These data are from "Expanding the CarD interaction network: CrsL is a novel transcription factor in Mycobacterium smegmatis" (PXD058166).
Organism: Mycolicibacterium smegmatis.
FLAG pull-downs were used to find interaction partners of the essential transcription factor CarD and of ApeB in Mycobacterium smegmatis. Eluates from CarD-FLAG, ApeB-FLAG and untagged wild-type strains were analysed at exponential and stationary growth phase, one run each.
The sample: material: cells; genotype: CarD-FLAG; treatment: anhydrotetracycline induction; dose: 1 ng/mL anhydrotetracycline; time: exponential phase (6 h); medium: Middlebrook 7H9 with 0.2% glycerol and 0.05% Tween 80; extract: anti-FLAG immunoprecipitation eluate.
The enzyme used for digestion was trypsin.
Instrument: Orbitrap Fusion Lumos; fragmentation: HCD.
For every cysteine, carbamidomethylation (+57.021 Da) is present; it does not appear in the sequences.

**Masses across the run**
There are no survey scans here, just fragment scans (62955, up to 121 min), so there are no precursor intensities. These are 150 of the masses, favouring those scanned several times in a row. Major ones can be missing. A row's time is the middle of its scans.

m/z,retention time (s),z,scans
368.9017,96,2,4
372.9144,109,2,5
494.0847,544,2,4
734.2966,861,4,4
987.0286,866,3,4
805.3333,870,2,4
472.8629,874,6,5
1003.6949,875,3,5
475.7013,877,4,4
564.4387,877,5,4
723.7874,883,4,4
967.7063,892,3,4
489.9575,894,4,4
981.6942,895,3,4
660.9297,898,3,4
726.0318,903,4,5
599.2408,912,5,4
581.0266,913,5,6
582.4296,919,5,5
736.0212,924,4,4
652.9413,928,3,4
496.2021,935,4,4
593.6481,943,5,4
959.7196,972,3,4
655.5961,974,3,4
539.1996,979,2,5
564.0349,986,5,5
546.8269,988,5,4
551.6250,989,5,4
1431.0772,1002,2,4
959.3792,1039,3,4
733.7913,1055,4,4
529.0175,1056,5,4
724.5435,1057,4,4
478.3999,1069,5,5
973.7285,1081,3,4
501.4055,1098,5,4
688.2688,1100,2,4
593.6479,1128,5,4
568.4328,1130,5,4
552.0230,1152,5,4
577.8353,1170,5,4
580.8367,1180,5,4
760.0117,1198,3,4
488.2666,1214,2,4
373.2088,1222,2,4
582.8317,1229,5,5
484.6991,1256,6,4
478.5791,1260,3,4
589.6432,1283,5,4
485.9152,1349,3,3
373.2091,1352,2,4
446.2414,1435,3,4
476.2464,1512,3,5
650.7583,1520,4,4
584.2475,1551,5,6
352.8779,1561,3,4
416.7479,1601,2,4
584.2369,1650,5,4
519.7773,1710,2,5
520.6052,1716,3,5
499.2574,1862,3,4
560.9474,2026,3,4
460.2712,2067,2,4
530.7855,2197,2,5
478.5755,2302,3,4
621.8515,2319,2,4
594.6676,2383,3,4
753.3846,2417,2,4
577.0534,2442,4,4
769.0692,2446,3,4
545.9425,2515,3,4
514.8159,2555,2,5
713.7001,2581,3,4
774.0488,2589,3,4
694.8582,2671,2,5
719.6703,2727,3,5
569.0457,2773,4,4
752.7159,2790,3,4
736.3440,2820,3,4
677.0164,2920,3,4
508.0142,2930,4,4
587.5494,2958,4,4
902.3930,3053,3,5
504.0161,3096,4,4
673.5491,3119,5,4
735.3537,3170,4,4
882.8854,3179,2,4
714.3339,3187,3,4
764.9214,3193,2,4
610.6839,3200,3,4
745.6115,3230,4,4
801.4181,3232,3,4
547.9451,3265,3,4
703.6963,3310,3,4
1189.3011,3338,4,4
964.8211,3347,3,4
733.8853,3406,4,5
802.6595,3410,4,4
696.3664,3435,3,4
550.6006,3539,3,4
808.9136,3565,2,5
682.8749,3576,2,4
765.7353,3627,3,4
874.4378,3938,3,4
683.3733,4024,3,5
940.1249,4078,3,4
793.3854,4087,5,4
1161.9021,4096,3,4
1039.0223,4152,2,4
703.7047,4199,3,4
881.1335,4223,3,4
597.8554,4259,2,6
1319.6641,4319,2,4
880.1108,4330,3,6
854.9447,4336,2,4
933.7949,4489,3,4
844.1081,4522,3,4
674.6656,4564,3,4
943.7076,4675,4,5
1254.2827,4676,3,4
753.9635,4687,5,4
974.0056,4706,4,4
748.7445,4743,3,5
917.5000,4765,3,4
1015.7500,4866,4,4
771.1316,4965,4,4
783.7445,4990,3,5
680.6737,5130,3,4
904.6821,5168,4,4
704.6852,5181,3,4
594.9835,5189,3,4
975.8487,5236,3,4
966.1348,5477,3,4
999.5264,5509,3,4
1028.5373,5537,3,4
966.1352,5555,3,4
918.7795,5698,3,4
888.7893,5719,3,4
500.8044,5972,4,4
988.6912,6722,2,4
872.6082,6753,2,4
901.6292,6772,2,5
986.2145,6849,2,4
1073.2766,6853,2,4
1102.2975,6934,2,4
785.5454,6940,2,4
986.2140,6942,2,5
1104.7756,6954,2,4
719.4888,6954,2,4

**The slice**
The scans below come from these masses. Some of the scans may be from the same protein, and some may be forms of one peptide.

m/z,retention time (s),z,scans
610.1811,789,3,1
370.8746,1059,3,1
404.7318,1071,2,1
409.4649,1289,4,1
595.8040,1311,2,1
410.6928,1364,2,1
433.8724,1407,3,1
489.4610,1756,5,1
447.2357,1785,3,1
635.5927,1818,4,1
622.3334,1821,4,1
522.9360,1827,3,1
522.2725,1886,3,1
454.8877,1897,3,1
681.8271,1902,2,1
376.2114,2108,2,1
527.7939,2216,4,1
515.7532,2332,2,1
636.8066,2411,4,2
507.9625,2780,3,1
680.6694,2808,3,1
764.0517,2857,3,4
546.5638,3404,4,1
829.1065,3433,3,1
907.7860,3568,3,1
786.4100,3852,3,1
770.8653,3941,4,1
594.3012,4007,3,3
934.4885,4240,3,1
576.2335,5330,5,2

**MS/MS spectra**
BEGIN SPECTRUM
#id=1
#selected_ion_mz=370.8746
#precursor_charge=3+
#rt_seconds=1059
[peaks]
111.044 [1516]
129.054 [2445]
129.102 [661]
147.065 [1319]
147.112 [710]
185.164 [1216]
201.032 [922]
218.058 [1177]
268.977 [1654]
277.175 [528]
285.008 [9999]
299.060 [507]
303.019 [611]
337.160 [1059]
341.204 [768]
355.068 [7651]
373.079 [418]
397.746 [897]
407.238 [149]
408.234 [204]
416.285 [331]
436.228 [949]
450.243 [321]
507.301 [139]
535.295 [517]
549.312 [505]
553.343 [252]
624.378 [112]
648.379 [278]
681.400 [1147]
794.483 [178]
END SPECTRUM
Likeliest peptide: GCVLGAHAVVK
Assignment confidence: 0.99
Protein: Hexapeptide transferase family protein (MSMEI_1024, I7FB24)
Peak annotations: 147.112 = y1; 416.285 = y4; 553.343 = y5; 277.175 = y5 2+; 624.378 = y6; 681.400 = y7; 341.204 = y7 2+; 794.483 = y8; 397.746 = y8 2+; 218.058 = b2; 129.102 = y1-H2O

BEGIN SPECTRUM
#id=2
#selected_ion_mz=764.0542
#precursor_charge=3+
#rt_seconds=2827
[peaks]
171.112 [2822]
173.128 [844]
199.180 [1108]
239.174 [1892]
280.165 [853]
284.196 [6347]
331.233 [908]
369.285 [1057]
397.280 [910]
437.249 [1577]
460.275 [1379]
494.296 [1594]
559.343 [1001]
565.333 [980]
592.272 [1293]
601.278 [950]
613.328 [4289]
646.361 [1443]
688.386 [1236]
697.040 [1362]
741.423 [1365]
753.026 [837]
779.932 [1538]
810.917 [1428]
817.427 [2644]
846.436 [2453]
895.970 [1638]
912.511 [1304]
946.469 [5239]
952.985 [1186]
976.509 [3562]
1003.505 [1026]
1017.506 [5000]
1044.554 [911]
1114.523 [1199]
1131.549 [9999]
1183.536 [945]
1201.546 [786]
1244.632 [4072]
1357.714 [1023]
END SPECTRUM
Likeliest peptide: unidentified

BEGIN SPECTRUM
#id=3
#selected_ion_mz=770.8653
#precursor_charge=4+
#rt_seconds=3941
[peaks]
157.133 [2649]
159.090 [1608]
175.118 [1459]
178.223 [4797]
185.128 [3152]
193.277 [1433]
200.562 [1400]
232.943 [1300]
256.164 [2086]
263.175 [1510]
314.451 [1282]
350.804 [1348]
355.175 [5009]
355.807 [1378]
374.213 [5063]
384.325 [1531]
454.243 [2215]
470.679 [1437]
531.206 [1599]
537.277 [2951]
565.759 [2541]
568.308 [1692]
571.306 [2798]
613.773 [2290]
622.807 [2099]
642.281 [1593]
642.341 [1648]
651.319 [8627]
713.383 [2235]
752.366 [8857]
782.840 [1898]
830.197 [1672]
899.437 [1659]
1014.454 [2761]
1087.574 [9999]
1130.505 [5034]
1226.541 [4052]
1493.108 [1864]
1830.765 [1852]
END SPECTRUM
Likeliest peptide: ALESGLAAGECAIAALQNGGPDDFTNYAQR
Assignment confidence: 0.90
Protein: Geranylgeranyl reductase (MSMEI_0998, I7G7T9)
Peak annotations: 175.118 = y1; 374.213 = y3; 537.277 = y4; 651.319 = y5; 752.366 = y6; 1014.454 = y8; 1226.541 = y10; 613.773 = y10 2+; 642.281 = y11 2+; 185.128 = b2; 571.306 = b6; 642.341 = b7; 713.383 = b8; 899.437 = b10; 1130.505 = b12; 782.840 = y14-H2O 2+; 157.133 = a2; 256.164 = LAA internal

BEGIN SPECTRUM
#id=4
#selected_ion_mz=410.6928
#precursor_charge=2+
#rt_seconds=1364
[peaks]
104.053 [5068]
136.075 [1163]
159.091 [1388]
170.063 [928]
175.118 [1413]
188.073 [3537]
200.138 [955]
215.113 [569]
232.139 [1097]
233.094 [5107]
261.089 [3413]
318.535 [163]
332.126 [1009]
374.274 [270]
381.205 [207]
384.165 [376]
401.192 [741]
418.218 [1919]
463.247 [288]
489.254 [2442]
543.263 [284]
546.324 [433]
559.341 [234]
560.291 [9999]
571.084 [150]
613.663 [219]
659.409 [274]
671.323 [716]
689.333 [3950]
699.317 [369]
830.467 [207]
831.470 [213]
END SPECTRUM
Likeliest peptide: MEAAWGR
Assignment confidence: 0.99
Protein: Geranylgeranyl reductase (MSMEI_0998, I7G7T9)
Peak annotations: 175.118 = y1; 232.139 = y2; 418.218 = y3; 489.254 = y4; 560.291 = y5; 689.333 = y6; 261.089 = b2; 332.126 = b3; 215.113 = y2-NH3; 401.192 = y3-NH3; 543.263 = y5-NH3; 671.323 = y6-H2O; 233.094 = a2; 104.053 = immonium M; 159.091 = immonium W
Another precursor seems to contribute: VANLGNLGDKVK (3+), giving 374.274 = y3; 546.324 = y5; 659.409 = y6; 830.467 = y8

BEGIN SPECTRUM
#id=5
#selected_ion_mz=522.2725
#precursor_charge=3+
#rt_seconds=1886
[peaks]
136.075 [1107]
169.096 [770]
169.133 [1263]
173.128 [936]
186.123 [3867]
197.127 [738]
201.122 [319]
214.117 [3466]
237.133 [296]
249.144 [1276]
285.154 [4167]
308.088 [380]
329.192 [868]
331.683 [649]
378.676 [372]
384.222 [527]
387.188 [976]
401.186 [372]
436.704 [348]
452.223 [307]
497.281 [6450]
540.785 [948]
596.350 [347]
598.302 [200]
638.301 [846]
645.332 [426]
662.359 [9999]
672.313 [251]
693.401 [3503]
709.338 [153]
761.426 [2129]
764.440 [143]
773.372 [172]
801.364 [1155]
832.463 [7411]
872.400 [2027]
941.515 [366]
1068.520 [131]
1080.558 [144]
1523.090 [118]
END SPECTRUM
Likeliest peptide: VHSAGWYAPVPAPGR
Assignment confidence: 0.99
Protein: Galactofuranosyltransferase GlfT2 (glfT2, A0R628)
Peak annotations: 329.192 = y3; 497.281 = y5; 249.144 = y5 2+; 596.350 = y6; 693.401 = y7; 764.440 = y8; 237.133 = b2; 452.223 = b5; 638.301 = b6; 801.364 = b7; 401.186 = b7 2+; 872.400 = b8; 436.704 = b8 2+; 1068.520 = b10; 773.372 = a7; 136.075 = immonium Y

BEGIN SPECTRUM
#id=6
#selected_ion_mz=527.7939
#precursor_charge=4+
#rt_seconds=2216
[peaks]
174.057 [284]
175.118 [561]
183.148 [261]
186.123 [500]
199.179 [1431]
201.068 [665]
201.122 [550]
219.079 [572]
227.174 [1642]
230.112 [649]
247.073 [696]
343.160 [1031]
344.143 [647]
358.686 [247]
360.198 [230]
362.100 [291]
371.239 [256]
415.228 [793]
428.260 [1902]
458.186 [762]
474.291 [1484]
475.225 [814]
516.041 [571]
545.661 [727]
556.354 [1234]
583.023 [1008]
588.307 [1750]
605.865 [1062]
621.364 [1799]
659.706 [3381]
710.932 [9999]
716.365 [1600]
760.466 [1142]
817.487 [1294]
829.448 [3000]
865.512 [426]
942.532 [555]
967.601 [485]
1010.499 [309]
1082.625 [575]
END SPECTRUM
Likeliest peptide: MDDINVPIKDQGIIKGPVR
Assignment confidence: 0.99
Protein: Hexapeptide transferase family protein (MSMEI_1024, I7FB24)
Peak annotations: 175.118 = y1; 371.239 = y3; 186.123 = y3 2+; 428.260 = y4; 556.354 = y5; 967.601 = y9; 1082.625 = y10; 605.865 = y11 2+; 710.932 = y13 2+; 474.291 = y13 3+; 760.466 = y14 2+; 817.487 = y15 2+; 583.023 = y16 3+; 621.364 = y17 3+; 659.706 = y18 3+; 247.073 = b2; 362.100 = b3; 865.512 = y16-NH3 2+; 219.079 = a2; 199.179 = II-CO internal; 227.174 = II internal; 343.160 = DIN internal; 344.143 = DDI internal; 458.186 = DDIN internal

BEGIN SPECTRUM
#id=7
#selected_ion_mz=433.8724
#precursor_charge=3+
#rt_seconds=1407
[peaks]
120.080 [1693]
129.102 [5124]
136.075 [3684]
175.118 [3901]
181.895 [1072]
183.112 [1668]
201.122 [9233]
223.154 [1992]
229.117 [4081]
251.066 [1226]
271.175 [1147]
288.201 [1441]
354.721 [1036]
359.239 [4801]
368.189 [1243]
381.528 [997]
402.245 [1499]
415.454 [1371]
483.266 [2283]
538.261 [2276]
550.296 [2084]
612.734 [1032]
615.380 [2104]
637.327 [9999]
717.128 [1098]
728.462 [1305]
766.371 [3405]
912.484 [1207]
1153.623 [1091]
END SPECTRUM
Likeliest peptide: none found

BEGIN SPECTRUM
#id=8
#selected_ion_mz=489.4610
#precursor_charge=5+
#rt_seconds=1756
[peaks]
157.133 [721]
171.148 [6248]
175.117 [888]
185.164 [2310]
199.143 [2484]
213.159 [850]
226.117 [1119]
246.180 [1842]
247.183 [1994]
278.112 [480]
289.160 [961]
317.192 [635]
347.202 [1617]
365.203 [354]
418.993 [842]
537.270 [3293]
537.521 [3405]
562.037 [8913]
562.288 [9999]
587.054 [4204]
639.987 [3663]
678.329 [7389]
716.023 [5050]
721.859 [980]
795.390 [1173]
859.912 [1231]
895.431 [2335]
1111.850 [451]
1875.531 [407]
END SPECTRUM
Likeliest peptide: VVVLDKAEFPRDKPCGDGLTAR
Assignment confidence: 0.90
Protein: Geranylgeranyl reductase (MSMEI_0998, I7G7T9)
Peak annotations: 175.117 = y1; 347.202 = y3; 721.859 = y13 2+; 795.390 = y14 2+; 859.912 = y15 2+; 895.431 = y16 2+; 639.987 = y17 3+; 678.329 = y18 3+; 716.023 = y19 3+; 199.143 = b2; 171.148 = a2; 185.164 = VL-CO internal; 213.159 = VL internal

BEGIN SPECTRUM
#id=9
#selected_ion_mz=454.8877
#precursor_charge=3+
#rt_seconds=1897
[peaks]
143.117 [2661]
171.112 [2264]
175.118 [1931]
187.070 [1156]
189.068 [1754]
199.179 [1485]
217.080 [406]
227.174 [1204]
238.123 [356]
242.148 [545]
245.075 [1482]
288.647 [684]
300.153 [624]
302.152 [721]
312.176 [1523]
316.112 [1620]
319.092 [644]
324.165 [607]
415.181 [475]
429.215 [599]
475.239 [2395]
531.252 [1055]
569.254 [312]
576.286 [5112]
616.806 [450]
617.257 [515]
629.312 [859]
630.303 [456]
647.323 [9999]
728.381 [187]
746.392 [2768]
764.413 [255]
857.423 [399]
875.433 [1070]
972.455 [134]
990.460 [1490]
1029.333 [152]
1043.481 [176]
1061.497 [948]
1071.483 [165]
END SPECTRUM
Likeliest peptide: MGLADEVATYHR
Assignment confidence: 0.99
Protein: Geranylgeranyl reductase (MSMEI_0998, I7G7T9)
Peak annotations: 175.118 = y1; 312.176 = y2; 475.239 = y3; 238.123 = y3 2+; 576.286 = y4; 288.647 = y4 2+; 647.323 = y5; 324.165 = y5 2+; 746.392 = y6; 875.433 = y7; 990.460 = y8; 1061.497 = y9; 531.252 = y9 2+; 189.068 = b2; 302.152 = b3; 617.257 = b6; 629.312 = y5-H2O; 728.381 = y6-H2O; 857.423 = y7-H2O; 429.215 = y7-H2O 2+; 972.455 = y8-H2O; 1043.481 = y9-H2O; 143.117 = GL-CO internal; 171.112 = GL internal; 187.070 = AD internal; 217.080 = DE-CO internal; 242.148 = GLA internal; 245.075 = DE internal; 300.153 = LAD internal; 316.112 = ADE internal; 415.181 = ADEV internal

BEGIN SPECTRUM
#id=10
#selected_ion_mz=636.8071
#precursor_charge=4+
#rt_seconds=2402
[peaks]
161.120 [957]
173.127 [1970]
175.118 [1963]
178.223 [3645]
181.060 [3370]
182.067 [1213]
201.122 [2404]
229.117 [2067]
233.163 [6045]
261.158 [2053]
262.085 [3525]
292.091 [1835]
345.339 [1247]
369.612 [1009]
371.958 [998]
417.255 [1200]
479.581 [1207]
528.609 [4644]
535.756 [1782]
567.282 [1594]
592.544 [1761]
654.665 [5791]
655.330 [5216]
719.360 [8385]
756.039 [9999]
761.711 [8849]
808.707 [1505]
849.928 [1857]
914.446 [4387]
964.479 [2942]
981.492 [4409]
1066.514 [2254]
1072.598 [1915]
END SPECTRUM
Likeliest peptide: no confident match

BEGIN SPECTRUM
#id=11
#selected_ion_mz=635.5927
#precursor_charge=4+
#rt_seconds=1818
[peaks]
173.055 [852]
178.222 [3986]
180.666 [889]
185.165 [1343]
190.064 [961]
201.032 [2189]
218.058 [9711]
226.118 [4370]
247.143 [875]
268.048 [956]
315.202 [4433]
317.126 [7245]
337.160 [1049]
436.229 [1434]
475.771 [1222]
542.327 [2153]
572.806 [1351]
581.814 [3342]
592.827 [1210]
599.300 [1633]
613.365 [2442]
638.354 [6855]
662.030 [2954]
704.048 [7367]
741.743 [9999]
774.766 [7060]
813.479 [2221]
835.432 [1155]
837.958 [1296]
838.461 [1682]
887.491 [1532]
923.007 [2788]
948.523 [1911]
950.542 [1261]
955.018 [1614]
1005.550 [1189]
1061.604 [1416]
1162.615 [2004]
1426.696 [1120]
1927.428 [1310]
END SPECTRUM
Likeliest peptide: GCVLGAHAVVKGDIPDHSIAVGAPAK
Assignment confidence: 0.99
Protein: Hexapeptide transferase family protein (MSMEI_1024, I7FB24)
Peak annotations: 315.202 = y3; 542.327 = y6; 613.365 = y7; 813.479 = y9; 950.542 = y10; 475.771 = y10 2+; 1162.615 = y12; 581.814 = y12 2+; 638.354 = y13 2+; 837.958 = y17 2+; 887.491 = y18 2+; 923.007 = y19 2+; 704.048 = y22 3+; 741.743 = y23 3+; 774.766 = y24 3+; 218.058 = b2; 317.126 = b3; 572.806 = y12-H2O 2+; 190.064 = a2; 173.055 = GD internal; 226.118 = GAP internal; 337.160 = GAHA internal; 838.461 = y17 2+ iso1

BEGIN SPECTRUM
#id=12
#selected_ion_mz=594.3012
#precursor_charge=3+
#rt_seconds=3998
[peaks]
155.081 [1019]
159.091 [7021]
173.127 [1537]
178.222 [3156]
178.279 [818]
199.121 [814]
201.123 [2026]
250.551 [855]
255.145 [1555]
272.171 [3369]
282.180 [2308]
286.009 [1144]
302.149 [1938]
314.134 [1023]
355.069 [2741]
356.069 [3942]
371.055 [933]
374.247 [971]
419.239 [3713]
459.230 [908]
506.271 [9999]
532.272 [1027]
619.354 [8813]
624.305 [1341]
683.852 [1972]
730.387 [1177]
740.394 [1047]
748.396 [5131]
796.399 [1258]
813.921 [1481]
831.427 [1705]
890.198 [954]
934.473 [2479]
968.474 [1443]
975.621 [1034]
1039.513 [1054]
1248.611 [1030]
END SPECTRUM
Likeliest peptide: VTVFSPSEWELSFPR
Assignment confidence: 0.99
Protein: Geranylgeranyl reductase (MSMEI_0998, I7G7T9)
Peak annotations: 272.171 = y2; 419.239 = y3; 506.271 = y4; 619.354 = y5; 748.396 = y6; 934.473 = y7; 624.305 = y10 2+; 201.123 = b2; 255.145 = y2-NH3; 730.387 = y6-H2O; 459.230 = y7-NH3 2+; 282.180 = b3-H2O; 173.127 = a2; 314.134 = PSE internal; 159.091 = immonium W

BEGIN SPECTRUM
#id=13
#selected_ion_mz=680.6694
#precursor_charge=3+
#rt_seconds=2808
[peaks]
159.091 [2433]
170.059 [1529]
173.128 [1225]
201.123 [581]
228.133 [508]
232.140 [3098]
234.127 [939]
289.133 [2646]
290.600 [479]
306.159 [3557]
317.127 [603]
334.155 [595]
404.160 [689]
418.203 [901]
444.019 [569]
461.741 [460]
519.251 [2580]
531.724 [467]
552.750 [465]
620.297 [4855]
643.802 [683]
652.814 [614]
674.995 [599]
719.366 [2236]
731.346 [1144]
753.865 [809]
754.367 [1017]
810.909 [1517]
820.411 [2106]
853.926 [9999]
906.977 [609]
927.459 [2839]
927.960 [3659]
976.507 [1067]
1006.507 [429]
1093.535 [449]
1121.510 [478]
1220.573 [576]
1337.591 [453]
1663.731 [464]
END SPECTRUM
Likeliest peptide: WFSLCRVDGVTVTTADGR
Assignment confidence: 0.99
Protein: Galactofuranosyltransferase GlfT2 (glfT2, A0R628)
Peak annotations: 232.140 = y2; 418.203 = y4; 519.251 = y5; 620.297 = y6; 719.366 = y7; 820.411 = y8; 976.507 = y10; 753.865 = y14 2+; 853.926 = y16 2+; 927.459 = y17 2+; 334.155 = b2; 1121.510 = b9; 1220.573 = b10; 552.750 = b9-NH3 2+; 306.159 = a2; 674.995 = parent-NH3 3+; 173.128 = SL-CO internal; 201.123 = SL internal; 159.091 = immonium W; 754.367 = y14 2+ iso1; 927.960 = y17 2+ iso1

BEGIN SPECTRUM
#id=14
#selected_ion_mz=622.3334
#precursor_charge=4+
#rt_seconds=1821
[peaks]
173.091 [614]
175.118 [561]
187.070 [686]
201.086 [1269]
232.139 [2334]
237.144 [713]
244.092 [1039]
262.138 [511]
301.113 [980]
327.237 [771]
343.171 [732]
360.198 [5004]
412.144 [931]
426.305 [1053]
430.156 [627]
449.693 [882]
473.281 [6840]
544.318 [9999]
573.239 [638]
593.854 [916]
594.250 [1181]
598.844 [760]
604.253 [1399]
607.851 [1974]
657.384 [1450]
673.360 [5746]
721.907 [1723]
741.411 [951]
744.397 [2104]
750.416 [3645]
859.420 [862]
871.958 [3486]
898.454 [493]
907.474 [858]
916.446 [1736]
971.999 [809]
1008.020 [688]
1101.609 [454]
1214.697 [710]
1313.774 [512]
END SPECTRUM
Likeliest peptide: KVVVTKDETTIVEGAGDAEAIQGR
Assignment confidence: 0.99
Protein: Chaperonin GroEL 2 (groEL2, A0QQU5)
Peak annotations: 175.118 = y1; 232.139 = y2; 360.198 = y3; 473.281 = y4; 237.144 = y4 2+; 544.318 = y5; 673.360 = y6; 744.397 = y7; 859.420 = y8; 916.446 = y9; 327.237 = b3; 426.305 = b4; 1101.609 = b10; 1214.697 = b11; 607.851 = b11 2+; 1313.774 = b12; 657.384 = b12 2+; 721.907 = b13 2+; 750.416 = b14 2+; 871.958 = b17 2+; 907.474 = b18 2+; 971.999 = b19 2+; 343.171 = y3-NH3; 598.844 = b11-H2O 2+; 741.411 = b14-H2O 2+; 173.091 = AE-CO internal; 187.070 = EG internal; 201.086 = AE internal; 244.092 = AGD internal; 301.113 = GAGD internal

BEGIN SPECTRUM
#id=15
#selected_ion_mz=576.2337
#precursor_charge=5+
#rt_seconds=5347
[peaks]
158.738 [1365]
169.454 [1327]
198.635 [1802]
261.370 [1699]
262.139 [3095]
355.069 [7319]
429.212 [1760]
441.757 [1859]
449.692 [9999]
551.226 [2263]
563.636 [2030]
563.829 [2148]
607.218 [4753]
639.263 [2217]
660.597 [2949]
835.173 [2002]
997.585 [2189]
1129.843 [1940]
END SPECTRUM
Likeliest peptide: none found

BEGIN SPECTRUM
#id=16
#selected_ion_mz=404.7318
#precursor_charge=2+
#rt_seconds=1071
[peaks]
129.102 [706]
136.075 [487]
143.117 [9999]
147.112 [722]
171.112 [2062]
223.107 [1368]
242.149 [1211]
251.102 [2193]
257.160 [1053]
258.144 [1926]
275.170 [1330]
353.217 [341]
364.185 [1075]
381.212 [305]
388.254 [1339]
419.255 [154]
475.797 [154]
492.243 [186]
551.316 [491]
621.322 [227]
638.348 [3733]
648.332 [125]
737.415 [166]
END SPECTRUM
Likeliest peptide: AVSYLQK
Assignment confidence: 0.99
Protein: Geranylgeranyl reductase (MSMEI_0998, I7G7T9)
Peak annotations: 147.112 = y1; 275.170 = y2; 388.254 = y3; 551.316 = y4; 638.348 = y5; 737.415 = y6; 171.112 = b2; 258.144 = b3; 129.102 = y1-H2O; 257.160 = y2-H2O; 621.322 = y5-NH3; 143.117 = a2; 223.107 = SY-CO internal; 242.149 = LQ internal; 251.102 = SY internal; 364.185 = SYL internal; 492.243 = SYLQ internal; 136.075 = immonium Y

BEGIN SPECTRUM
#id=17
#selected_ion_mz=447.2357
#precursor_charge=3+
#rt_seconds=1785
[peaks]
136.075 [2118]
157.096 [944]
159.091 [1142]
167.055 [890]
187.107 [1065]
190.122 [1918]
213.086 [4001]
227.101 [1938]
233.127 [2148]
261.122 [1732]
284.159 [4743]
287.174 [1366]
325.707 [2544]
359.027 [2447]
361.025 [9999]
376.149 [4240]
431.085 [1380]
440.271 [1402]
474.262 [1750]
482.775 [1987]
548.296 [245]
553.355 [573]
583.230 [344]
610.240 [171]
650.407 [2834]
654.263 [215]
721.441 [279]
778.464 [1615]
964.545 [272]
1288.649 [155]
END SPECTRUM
Likeliest peptide: (ac)-TTMWGAPIHKR
Assignment confidence: 0.99
Protein: Hexapeptide transferase family protein (MSMEI_1024, I7FB24)
Peak annotations: 440.271 = y3; 553.355 = y4; 650.407 = y5; 325.707 = y5 2+; 721.441 = y6; 778.464 = y7; 964.545 = y8; 482.775 = y8 2+; 548.296 = y9 2+; 376.149 = b3; 474.262 = y8-NH3 2+; 227.101 = b2-H2O; 159.091 = immonium W

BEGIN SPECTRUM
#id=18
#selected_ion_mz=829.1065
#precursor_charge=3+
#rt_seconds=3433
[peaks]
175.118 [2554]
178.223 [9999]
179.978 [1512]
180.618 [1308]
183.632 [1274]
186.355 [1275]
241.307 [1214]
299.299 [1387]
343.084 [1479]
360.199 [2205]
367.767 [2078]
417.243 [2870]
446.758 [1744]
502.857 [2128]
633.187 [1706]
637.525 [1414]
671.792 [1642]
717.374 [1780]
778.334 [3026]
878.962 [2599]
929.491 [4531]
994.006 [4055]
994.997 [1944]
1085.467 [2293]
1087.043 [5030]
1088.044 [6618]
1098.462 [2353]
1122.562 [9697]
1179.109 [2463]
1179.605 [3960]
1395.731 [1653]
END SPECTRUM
Likeliest peptide: KLAWETSAAERAELAAALADIER
Assignment confidence: 0.90
Protein: Hexapeptide transferase family protein (MSMEI_1024, I7FB24)
Peak annotations: 175.118 = y1; 417.243 = y3; 929.491 = y9; 878.962 = y17 2+; 994.006 = y19 2+; 1087.043 = y20 2+; 1122.562 = y21 2+; 1179.109 = y22 2+; 1179.605 = y22 2+ iso1

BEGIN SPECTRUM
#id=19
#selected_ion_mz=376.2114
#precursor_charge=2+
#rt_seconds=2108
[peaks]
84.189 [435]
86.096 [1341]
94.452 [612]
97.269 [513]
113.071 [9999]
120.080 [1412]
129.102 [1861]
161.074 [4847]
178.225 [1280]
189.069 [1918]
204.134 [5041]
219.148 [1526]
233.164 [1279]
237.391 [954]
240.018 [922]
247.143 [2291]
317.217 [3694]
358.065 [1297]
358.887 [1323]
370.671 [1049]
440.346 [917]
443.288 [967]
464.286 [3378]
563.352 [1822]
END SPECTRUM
Likeliest peptide: GMVFLGK
Assignment confidence: 0.99
Protein: Hexapeptide transferase family protein (MSMEI_1024, I7FB24)
Peak annotations: 204.134 = y2; 317.217 = y3; 464.286 = y4; 563.352 = y5; 189.069 = b2; 129.102 = y1-H2O; 161.074 = a2; 219.148 = VF-CO internal; 247.143 = VF internal; 86.096 = immonium L/I; 120.080 = immonium F

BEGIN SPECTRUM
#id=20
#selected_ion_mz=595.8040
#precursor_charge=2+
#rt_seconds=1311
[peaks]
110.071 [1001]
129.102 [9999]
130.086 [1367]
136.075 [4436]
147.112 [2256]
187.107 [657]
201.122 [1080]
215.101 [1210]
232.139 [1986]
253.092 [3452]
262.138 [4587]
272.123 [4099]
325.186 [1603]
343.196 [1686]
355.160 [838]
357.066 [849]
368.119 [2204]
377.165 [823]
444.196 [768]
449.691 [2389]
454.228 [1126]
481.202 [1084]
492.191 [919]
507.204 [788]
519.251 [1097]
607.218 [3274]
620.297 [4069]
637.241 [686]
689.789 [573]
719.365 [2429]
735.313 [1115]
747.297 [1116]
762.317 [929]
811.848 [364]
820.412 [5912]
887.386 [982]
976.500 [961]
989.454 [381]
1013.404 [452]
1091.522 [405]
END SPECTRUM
Relative to scan 13, the neutral mass is about 849.39 Da lighter. Shared peaks include scan 13's y2, y5, y6, y7, y8 and y10. Moved by the same mass: that scan's b9 to 272.123 (b3 here).
Likeliest peptide: VDGVTVTTADGR
Assignment confidence: 0.99
Protein: Galactofuranosyltransferase GlfT2 (glfT2, A0R628)
Peak annotations: 232.139 = y2; 519.251 = y5; 620.297 = y6; 719.365 = y7; 820.412 = y8; 976.500 = y10; 1091.522 = y11; 215.101 = b2; 272.123 = b3; 454.228 = b5-H2O; 187.107 = a2

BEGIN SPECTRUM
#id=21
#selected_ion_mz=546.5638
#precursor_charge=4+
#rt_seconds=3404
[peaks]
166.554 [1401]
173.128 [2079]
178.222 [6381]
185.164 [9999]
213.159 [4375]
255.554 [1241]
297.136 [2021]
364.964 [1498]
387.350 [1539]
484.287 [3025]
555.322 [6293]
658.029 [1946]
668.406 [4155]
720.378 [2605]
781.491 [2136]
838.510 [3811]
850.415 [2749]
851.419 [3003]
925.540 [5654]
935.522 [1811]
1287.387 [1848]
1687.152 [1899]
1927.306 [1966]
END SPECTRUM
Likeliest peptide: LVVAALHWDGPVSGLIASHLK
Assignment confidence: 0.90
Protein: Galactofuranosyltransferase GlfT2 (glfT2, A0R628)
Peak annotations: 484.287 = y4; 555.322 = y5; 668.406 = y6; 781.491 = y7; 838.510 = y8; 925.540 = y9; 213.159 = b2; 185.164 = a2

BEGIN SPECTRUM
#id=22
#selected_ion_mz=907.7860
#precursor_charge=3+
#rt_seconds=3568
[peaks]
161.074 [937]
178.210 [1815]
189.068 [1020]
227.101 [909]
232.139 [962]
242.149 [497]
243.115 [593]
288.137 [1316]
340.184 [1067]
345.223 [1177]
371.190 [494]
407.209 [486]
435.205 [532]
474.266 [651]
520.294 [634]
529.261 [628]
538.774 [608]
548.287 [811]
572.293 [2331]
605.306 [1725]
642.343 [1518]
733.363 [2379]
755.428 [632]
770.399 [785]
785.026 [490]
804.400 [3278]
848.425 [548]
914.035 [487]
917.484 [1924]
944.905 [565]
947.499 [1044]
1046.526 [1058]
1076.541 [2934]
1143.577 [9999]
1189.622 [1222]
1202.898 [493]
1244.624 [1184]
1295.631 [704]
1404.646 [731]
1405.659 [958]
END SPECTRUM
Likeliest peptide: GMVFLGKDVEIQCTPELAQMEIGR
Assignment confidence: 0.99
Protein: Hexapeptide transferase family protein (MSMEI_1024, I7FB24)
Peak annotations: 232.139 = y2; 345.223 = y3; 474.266 = y4; 733.363 = y6; 804.400 = y7; 917.484 = y8; 1046.526 = y9; 1143.577 = y10; 572.293 = y10 2+; 1244.624 = y11; 1404.646 = y12; 189.068 = b2; 288.137 = b3; 435.205 = b4; 548.287 = b5; 605.306 = b6; 848.425 = b8; 947.499 = b9; 1076.541 = b10; 538.774 = b10 2+; 1189.622 = b11; 161.074 = a2; 407.209 = a4; 520.294 = a5; 227.101 = PE internal; 242.149 = IQ internal; 340.184 = PEL internal; 371.190 = EIQ internal; 1405.659 = y12 iso1

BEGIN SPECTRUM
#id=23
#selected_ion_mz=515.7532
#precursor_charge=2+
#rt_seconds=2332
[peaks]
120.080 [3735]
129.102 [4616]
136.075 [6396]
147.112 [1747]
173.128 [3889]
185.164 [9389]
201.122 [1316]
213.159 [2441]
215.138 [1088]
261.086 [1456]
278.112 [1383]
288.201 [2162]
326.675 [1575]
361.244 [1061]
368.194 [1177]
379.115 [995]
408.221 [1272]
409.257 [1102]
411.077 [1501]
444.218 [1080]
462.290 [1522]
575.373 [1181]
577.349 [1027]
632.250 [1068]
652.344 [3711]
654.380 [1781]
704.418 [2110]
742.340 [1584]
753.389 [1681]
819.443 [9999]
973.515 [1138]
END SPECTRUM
Likeliest peptide: YNTPFGGFK
Assignment confidence: 0.99
Protein: Aldehyde dehydrogenase (MSMEG_2597, A0QVJ6)
Peak annotations: 147.112 = y1; 408.221 = y4; 652.344 = y6; 326.675 = y6 2+; 753.389 = y7; 278.112 = b2; 129.102 = y1-H2O; 368.194 = y7-H2O 2+; 261.086 = b2-NH3; 120.080 = immonium F; 136.075 = immonium Y
Another precursor seems to contribute: VLDELTLTK (2+), giving 213.159 = b2; 361.244 = y3; 462.290 = y4; 575.373 = y5; 704.418 = y6; 819.443 = y7

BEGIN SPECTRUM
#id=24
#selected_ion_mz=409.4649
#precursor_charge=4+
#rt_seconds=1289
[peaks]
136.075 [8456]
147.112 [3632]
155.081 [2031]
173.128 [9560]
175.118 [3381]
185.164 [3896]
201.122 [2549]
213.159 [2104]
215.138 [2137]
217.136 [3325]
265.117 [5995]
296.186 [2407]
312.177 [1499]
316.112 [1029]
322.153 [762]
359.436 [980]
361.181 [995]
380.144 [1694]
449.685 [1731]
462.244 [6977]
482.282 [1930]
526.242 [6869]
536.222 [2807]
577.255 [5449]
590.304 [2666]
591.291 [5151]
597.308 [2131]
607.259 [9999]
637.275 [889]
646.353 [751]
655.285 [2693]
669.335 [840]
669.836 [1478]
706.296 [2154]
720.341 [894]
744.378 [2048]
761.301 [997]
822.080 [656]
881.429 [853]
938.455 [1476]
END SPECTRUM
Likeliest peptide: VTPGVAATGHFDAVHR
Assignment confidence: 0.99
Protein: Conserved transmembrane protein (MSMEI_4186, I7FPJ5)
Peak annotations: 175.118 = y1; 312.177 = y2; 482.282 = y4; 597.308 = y5; 744.378 = y6; 881.429 = y7; 938.455 = y8; 591.291 = y11 2+; 669.335 = y13 2+; 359.436 = y14 4+; 201.122 = b2; 173.128 = a2

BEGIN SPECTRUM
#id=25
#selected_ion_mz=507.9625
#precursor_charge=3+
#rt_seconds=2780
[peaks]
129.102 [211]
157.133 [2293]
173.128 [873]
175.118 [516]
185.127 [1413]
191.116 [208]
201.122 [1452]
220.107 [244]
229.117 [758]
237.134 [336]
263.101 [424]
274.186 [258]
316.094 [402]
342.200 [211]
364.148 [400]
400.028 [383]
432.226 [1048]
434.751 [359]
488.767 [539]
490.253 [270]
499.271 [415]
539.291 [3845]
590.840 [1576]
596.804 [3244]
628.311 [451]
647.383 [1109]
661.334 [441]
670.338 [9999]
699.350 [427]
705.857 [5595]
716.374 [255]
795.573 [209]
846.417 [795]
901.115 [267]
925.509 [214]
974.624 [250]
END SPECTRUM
Likeliest peptide: DLIAALGHSLKEVR
Assignment confidence: 0.90
Protein: BFN domain-containing protein (MSMEG_3645, A0QYG0)
Peak annotations: 175.118 = y1; 274.186 = y2; 434.751 = y7 2+; 925.509 = y8; 590.840 = y11 2+; 647.383 = y12 2+; 229.117 = b2; 342.200 = b3; 201.122 = a2

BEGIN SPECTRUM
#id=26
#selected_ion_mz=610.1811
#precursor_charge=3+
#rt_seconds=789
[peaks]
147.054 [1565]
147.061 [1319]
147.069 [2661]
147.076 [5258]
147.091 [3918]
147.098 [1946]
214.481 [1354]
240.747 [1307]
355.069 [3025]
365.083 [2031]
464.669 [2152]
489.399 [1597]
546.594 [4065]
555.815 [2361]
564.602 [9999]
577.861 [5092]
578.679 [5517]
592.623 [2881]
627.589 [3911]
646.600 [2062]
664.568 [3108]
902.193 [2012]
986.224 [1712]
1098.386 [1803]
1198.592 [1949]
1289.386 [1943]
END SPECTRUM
Likeliest peptide: not identified

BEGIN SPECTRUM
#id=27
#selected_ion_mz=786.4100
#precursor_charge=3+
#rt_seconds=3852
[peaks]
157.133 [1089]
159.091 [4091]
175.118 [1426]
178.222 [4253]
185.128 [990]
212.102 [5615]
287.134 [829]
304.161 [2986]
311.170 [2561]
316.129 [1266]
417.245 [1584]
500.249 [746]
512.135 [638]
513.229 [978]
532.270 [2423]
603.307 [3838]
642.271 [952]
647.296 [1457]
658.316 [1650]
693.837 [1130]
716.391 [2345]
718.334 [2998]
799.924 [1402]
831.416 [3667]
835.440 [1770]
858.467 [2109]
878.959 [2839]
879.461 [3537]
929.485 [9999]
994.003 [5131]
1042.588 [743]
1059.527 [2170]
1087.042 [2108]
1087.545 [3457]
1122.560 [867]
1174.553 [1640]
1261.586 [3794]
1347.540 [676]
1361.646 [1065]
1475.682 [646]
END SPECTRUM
Compared with scan 18, the neutral mass is about 128.09 Da lighter. The peaks in common include scan 18's y1, y3, y17 2+, y19 2+, y20 2+ and y21 2+.
Likeliest peptide: LAWETSAAERAELAAALADIER
Assignment confidence: 0.99
Protein: Hexapeptide transferase family protein (MSMEI_1024, I7FB24)
Peak annotations: 175.118 = y1; 304.161 = y2; 417.245 = y3; 532.270 = y4; 603.307 = y5; 716.391 = y6; 858.467 = y8; 1042.588 = y10; 799.924 = y15 2+; 835.440 = y16 2+; 878.959 = y17 2+; 929.485 = y18 2+; 994.003 = y19 2+; 1087.042 = y20 2+; 1122.560 = y21 2+; 185.128 = b2; 500.249 = b4; 658.316 = b12 2+; 287.134 = y2-NH3; 157.133 = a2; 316.129 = WE internal; 159.091 = immonium W; 879.461 = y17 2+ iso1; 1087.545 = y20 2+ iso1

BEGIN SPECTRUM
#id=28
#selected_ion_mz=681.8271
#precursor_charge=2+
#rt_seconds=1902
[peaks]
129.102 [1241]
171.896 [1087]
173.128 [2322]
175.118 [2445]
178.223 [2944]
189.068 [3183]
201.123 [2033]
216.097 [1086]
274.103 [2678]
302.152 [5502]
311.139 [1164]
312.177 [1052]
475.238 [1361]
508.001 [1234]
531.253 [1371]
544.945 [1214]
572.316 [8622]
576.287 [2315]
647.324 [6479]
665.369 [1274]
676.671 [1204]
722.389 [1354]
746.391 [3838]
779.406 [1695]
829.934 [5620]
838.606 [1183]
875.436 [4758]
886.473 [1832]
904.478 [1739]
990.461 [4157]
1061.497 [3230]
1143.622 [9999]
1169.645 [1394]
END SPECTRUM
Same neutral mass as scan 9, in a different charge state and at about the same time. The peaks in common include scan 9's y3, y4, y5, y6, y7, y8, y9 and y9 2+.
Likeliest peptide: MGLADEVATYHR
Assignment confidence: 0.99
Protein: Geranylgeranyl reductase (MSMEI_0998, I7G7T9)
Peak annotations: 175.118 = y1; 312.177 = y2; 475.238 = y3; 576.287 = y4; 647.324 = y5; 746.391 = y6; 875.436 = y7; 990.461 = y8; 1061.497 = y9; 531.253 = y9 2+; 189.068 = b2; 302.152 = b3

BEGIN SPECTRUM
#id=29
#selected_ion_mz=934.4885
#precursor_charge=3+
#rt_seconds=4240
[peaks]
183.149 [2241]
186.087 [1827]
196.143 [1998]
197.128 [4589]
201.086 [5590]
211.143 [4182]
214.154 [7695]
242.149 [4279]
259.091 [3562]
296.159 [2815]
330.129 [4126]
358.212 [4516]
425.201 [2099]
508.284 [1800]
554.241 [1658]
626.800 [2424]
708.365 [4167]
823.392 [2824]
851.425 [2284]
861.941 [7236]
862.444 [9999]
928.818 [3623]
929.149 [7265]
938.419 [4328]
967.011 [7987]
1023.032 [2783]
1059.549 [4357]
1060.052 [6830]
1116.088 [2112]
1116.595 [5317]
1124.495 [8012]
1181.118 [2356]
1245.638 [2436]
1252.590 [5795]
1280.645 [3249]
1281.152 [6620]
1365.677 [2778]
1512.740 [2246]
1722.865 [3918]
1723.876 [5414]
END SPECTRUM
Likeliest peptide: QIAEELGQPLPLFIKWDDAEYGLR
Assignment confidence: 0.99
Protein: Galactofuranosyltransferase GlfT2 (glfT2, A0R628)
Peak annotations: 508.284 = y4; 708.365 = y6; 823.392 = y7; 938.419 = y8; 1124.495 = y9; 1252.590 = y10; 626.800 = y10 2+; 1365.677 = y11; 1512.740 = y12; 1722.865 = y14; 861.941 = y14 2+; 967.011 = y16 2+; 1059.549 = y18 2+; 1116.088 = y19 2+; 1280.645 = y22 2+; 242.149 = b2; 296.159 = b3-NH3; 425.201 = b4-NH3; 554.241 = b5-NH3; 851.425 = b8-H2O; 214.154 = a2; 928.818 = parent-NH3 3+; 183.149 = PL-CO internal; 186.087 = GQ internal; 201.086 = AE internal; 211.143 = PL internal; 259.091 = EE internal; 330.129 = AEE internal; 358.212 = PLF internal; 862.444 = y14 2+ iso1; 929.149 = parent-NH3 3+ iso1; 1060.052 = y18 2+ iso1; 1116.595 = y19 2+ iso1; 1281.152 = y22 2+ iso1; 1723.876 = y14 iso1

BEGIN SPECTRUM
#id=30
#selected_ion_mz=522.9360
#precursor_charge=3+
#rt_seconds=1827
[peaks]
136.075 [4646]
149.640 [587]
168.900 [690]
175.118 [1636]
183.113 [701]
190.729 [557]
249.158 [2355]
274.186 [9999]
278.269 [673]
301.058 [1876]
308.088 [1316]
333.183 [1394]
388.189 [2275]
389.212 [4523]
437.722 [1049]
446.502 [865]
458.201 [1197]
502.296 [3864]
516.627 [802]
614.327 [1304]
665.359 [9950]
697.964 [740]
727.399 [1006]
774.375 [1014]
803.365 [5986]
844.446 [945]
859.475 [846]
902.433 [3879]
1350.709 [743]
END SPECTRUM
Likeliest peptide: GAGPNKDYVYIDVR
Assignment confidence: 0.90
Protein: Succinate dehydrogenase flavoprotein subunit (sdhA, I7FYK4)
Peak annotations: 175.118 = y1; 274.186 = y2; 389.212 = y3; 502.296 = y4; 665.359 = y5; 333.183 = y5 2+; 803.365 = b8; 902.433 = b9; 136.075 = immonium Y

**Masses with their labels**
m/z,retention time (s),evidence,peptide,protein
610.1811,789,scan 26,unknown,-
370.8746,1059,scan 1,GCVLGAHAVVK,Hexapeptide transferase family protein (I7FB24)
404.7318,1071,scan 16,AVSYLQK,Geranylgeranyl reductase (I7G7T9)
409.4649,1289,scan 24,VTPGVAATGHFDAVHR,Conserved transmembrane protein (I7FPJ5)
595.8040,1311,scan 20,VDGVTVTTADGR,glfT2
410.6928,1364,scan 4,MEAAWGR,Geranylgeranyl reductase (I7G7T9)
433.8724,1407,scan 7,unknown,-
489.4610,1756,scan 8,VVVLDKAEFPRDKPCGDGLTAR,Geranylgeranyl reductase (I7G7T9)
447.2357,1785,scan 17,(ac)-TTMWGAPIHKR,Hexapeptide transferase family protein (I7FB24)
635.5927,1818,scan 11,GCVLGAHAVVKGDIPDHSIAVGAPAK,Hexapeptide transferase family protein (I7FB24)
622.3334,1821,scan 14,KVVVTKDETTIVEGAGDAEAIQGR,groEL2
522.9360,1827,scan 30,GAGPNKDYVYIDVR,sdhA
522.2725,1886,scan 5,VHSAGWYAPVPAPGR,glfT2
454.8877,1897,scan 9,MGLADEVATYHR,Geranylgeranyl reductase (I7G7T9)
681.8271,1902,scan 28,MGLADEVATYHR,Geranylgeranyl reductase (I7G7T9)
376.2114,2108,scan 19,GMVFLGK,Hexapeptide transferase family protein (I7FB24)
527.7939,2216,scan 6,MDDINVPIKDQGIIKGPVR,Hexapeptide transferase family protein (I7FB24)
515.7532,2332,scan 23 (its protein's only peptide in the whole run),YNTPFGGFK,Aldehyde dehydrogenase (A0QVJ6) (rests on one peptide)
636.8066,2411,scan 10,unknown,-
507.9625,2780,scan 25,DLIAALGHSLKEVR,BFN domain-containing protein (A0QYG0)
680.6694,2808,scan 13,WFSLCRVDGVTVTTADGR,glfT2
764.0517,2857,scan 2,unknown,-
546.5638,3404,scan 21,LVVAALHWDGPVSGLIASHLK,glfT2
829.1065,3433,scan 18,KLAWETSAAERAELAAALADIER,Hexapeptide transferase family protein (I7FB24)
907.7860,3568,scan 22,GMVFLGKDVEIQCTPELAQMEIGR,Hexapeptide transferase family protein (I7FB24)
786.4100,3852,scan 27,LAWETSAAERAELAAALADIER,Hexapeptide transferase family protein (I7FB24)
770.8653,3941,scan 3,ALESGLAAGECAIAALQNGGPDDFTNYAQR,Geranylgeranyl reductase (I7G7T9)
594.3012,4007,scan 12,VTVFSPSEWELSFPR,Geranylgeranyl reductase (I7G7T9)
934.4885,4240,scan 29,QIAEELGQPLPLFIKWDDAEYGLR,glfT2
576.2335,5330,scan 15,unknown,-

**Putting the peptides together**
- Scans 1, 6, 11, 17, 18, 19, 22 and 27: 8 peptides of Hexapeptide transferase family protein (MSMEI_1024, I7FB24). These scans cover residues 2-12, 66-89, 147-165, 187-212 and 218-240 of its 247 residues.
- Scans 3, 4, 8, 9, 12, 16 and 28: 6 peptides of Geranylgeranyl reductase (MSMEI_0998, I7G7T9). These scans cover residues 30-70, 74-88 and 308-344 of its 395 residues.
- Scans 5, 13, 20, 21 and 29: 5 peptides of Galactofuranosyltransferase GlfT2 (glfT2, A0R628). These scans cover residues 156-170, 367-390, 430-450 and 565-582 of its 646 residues.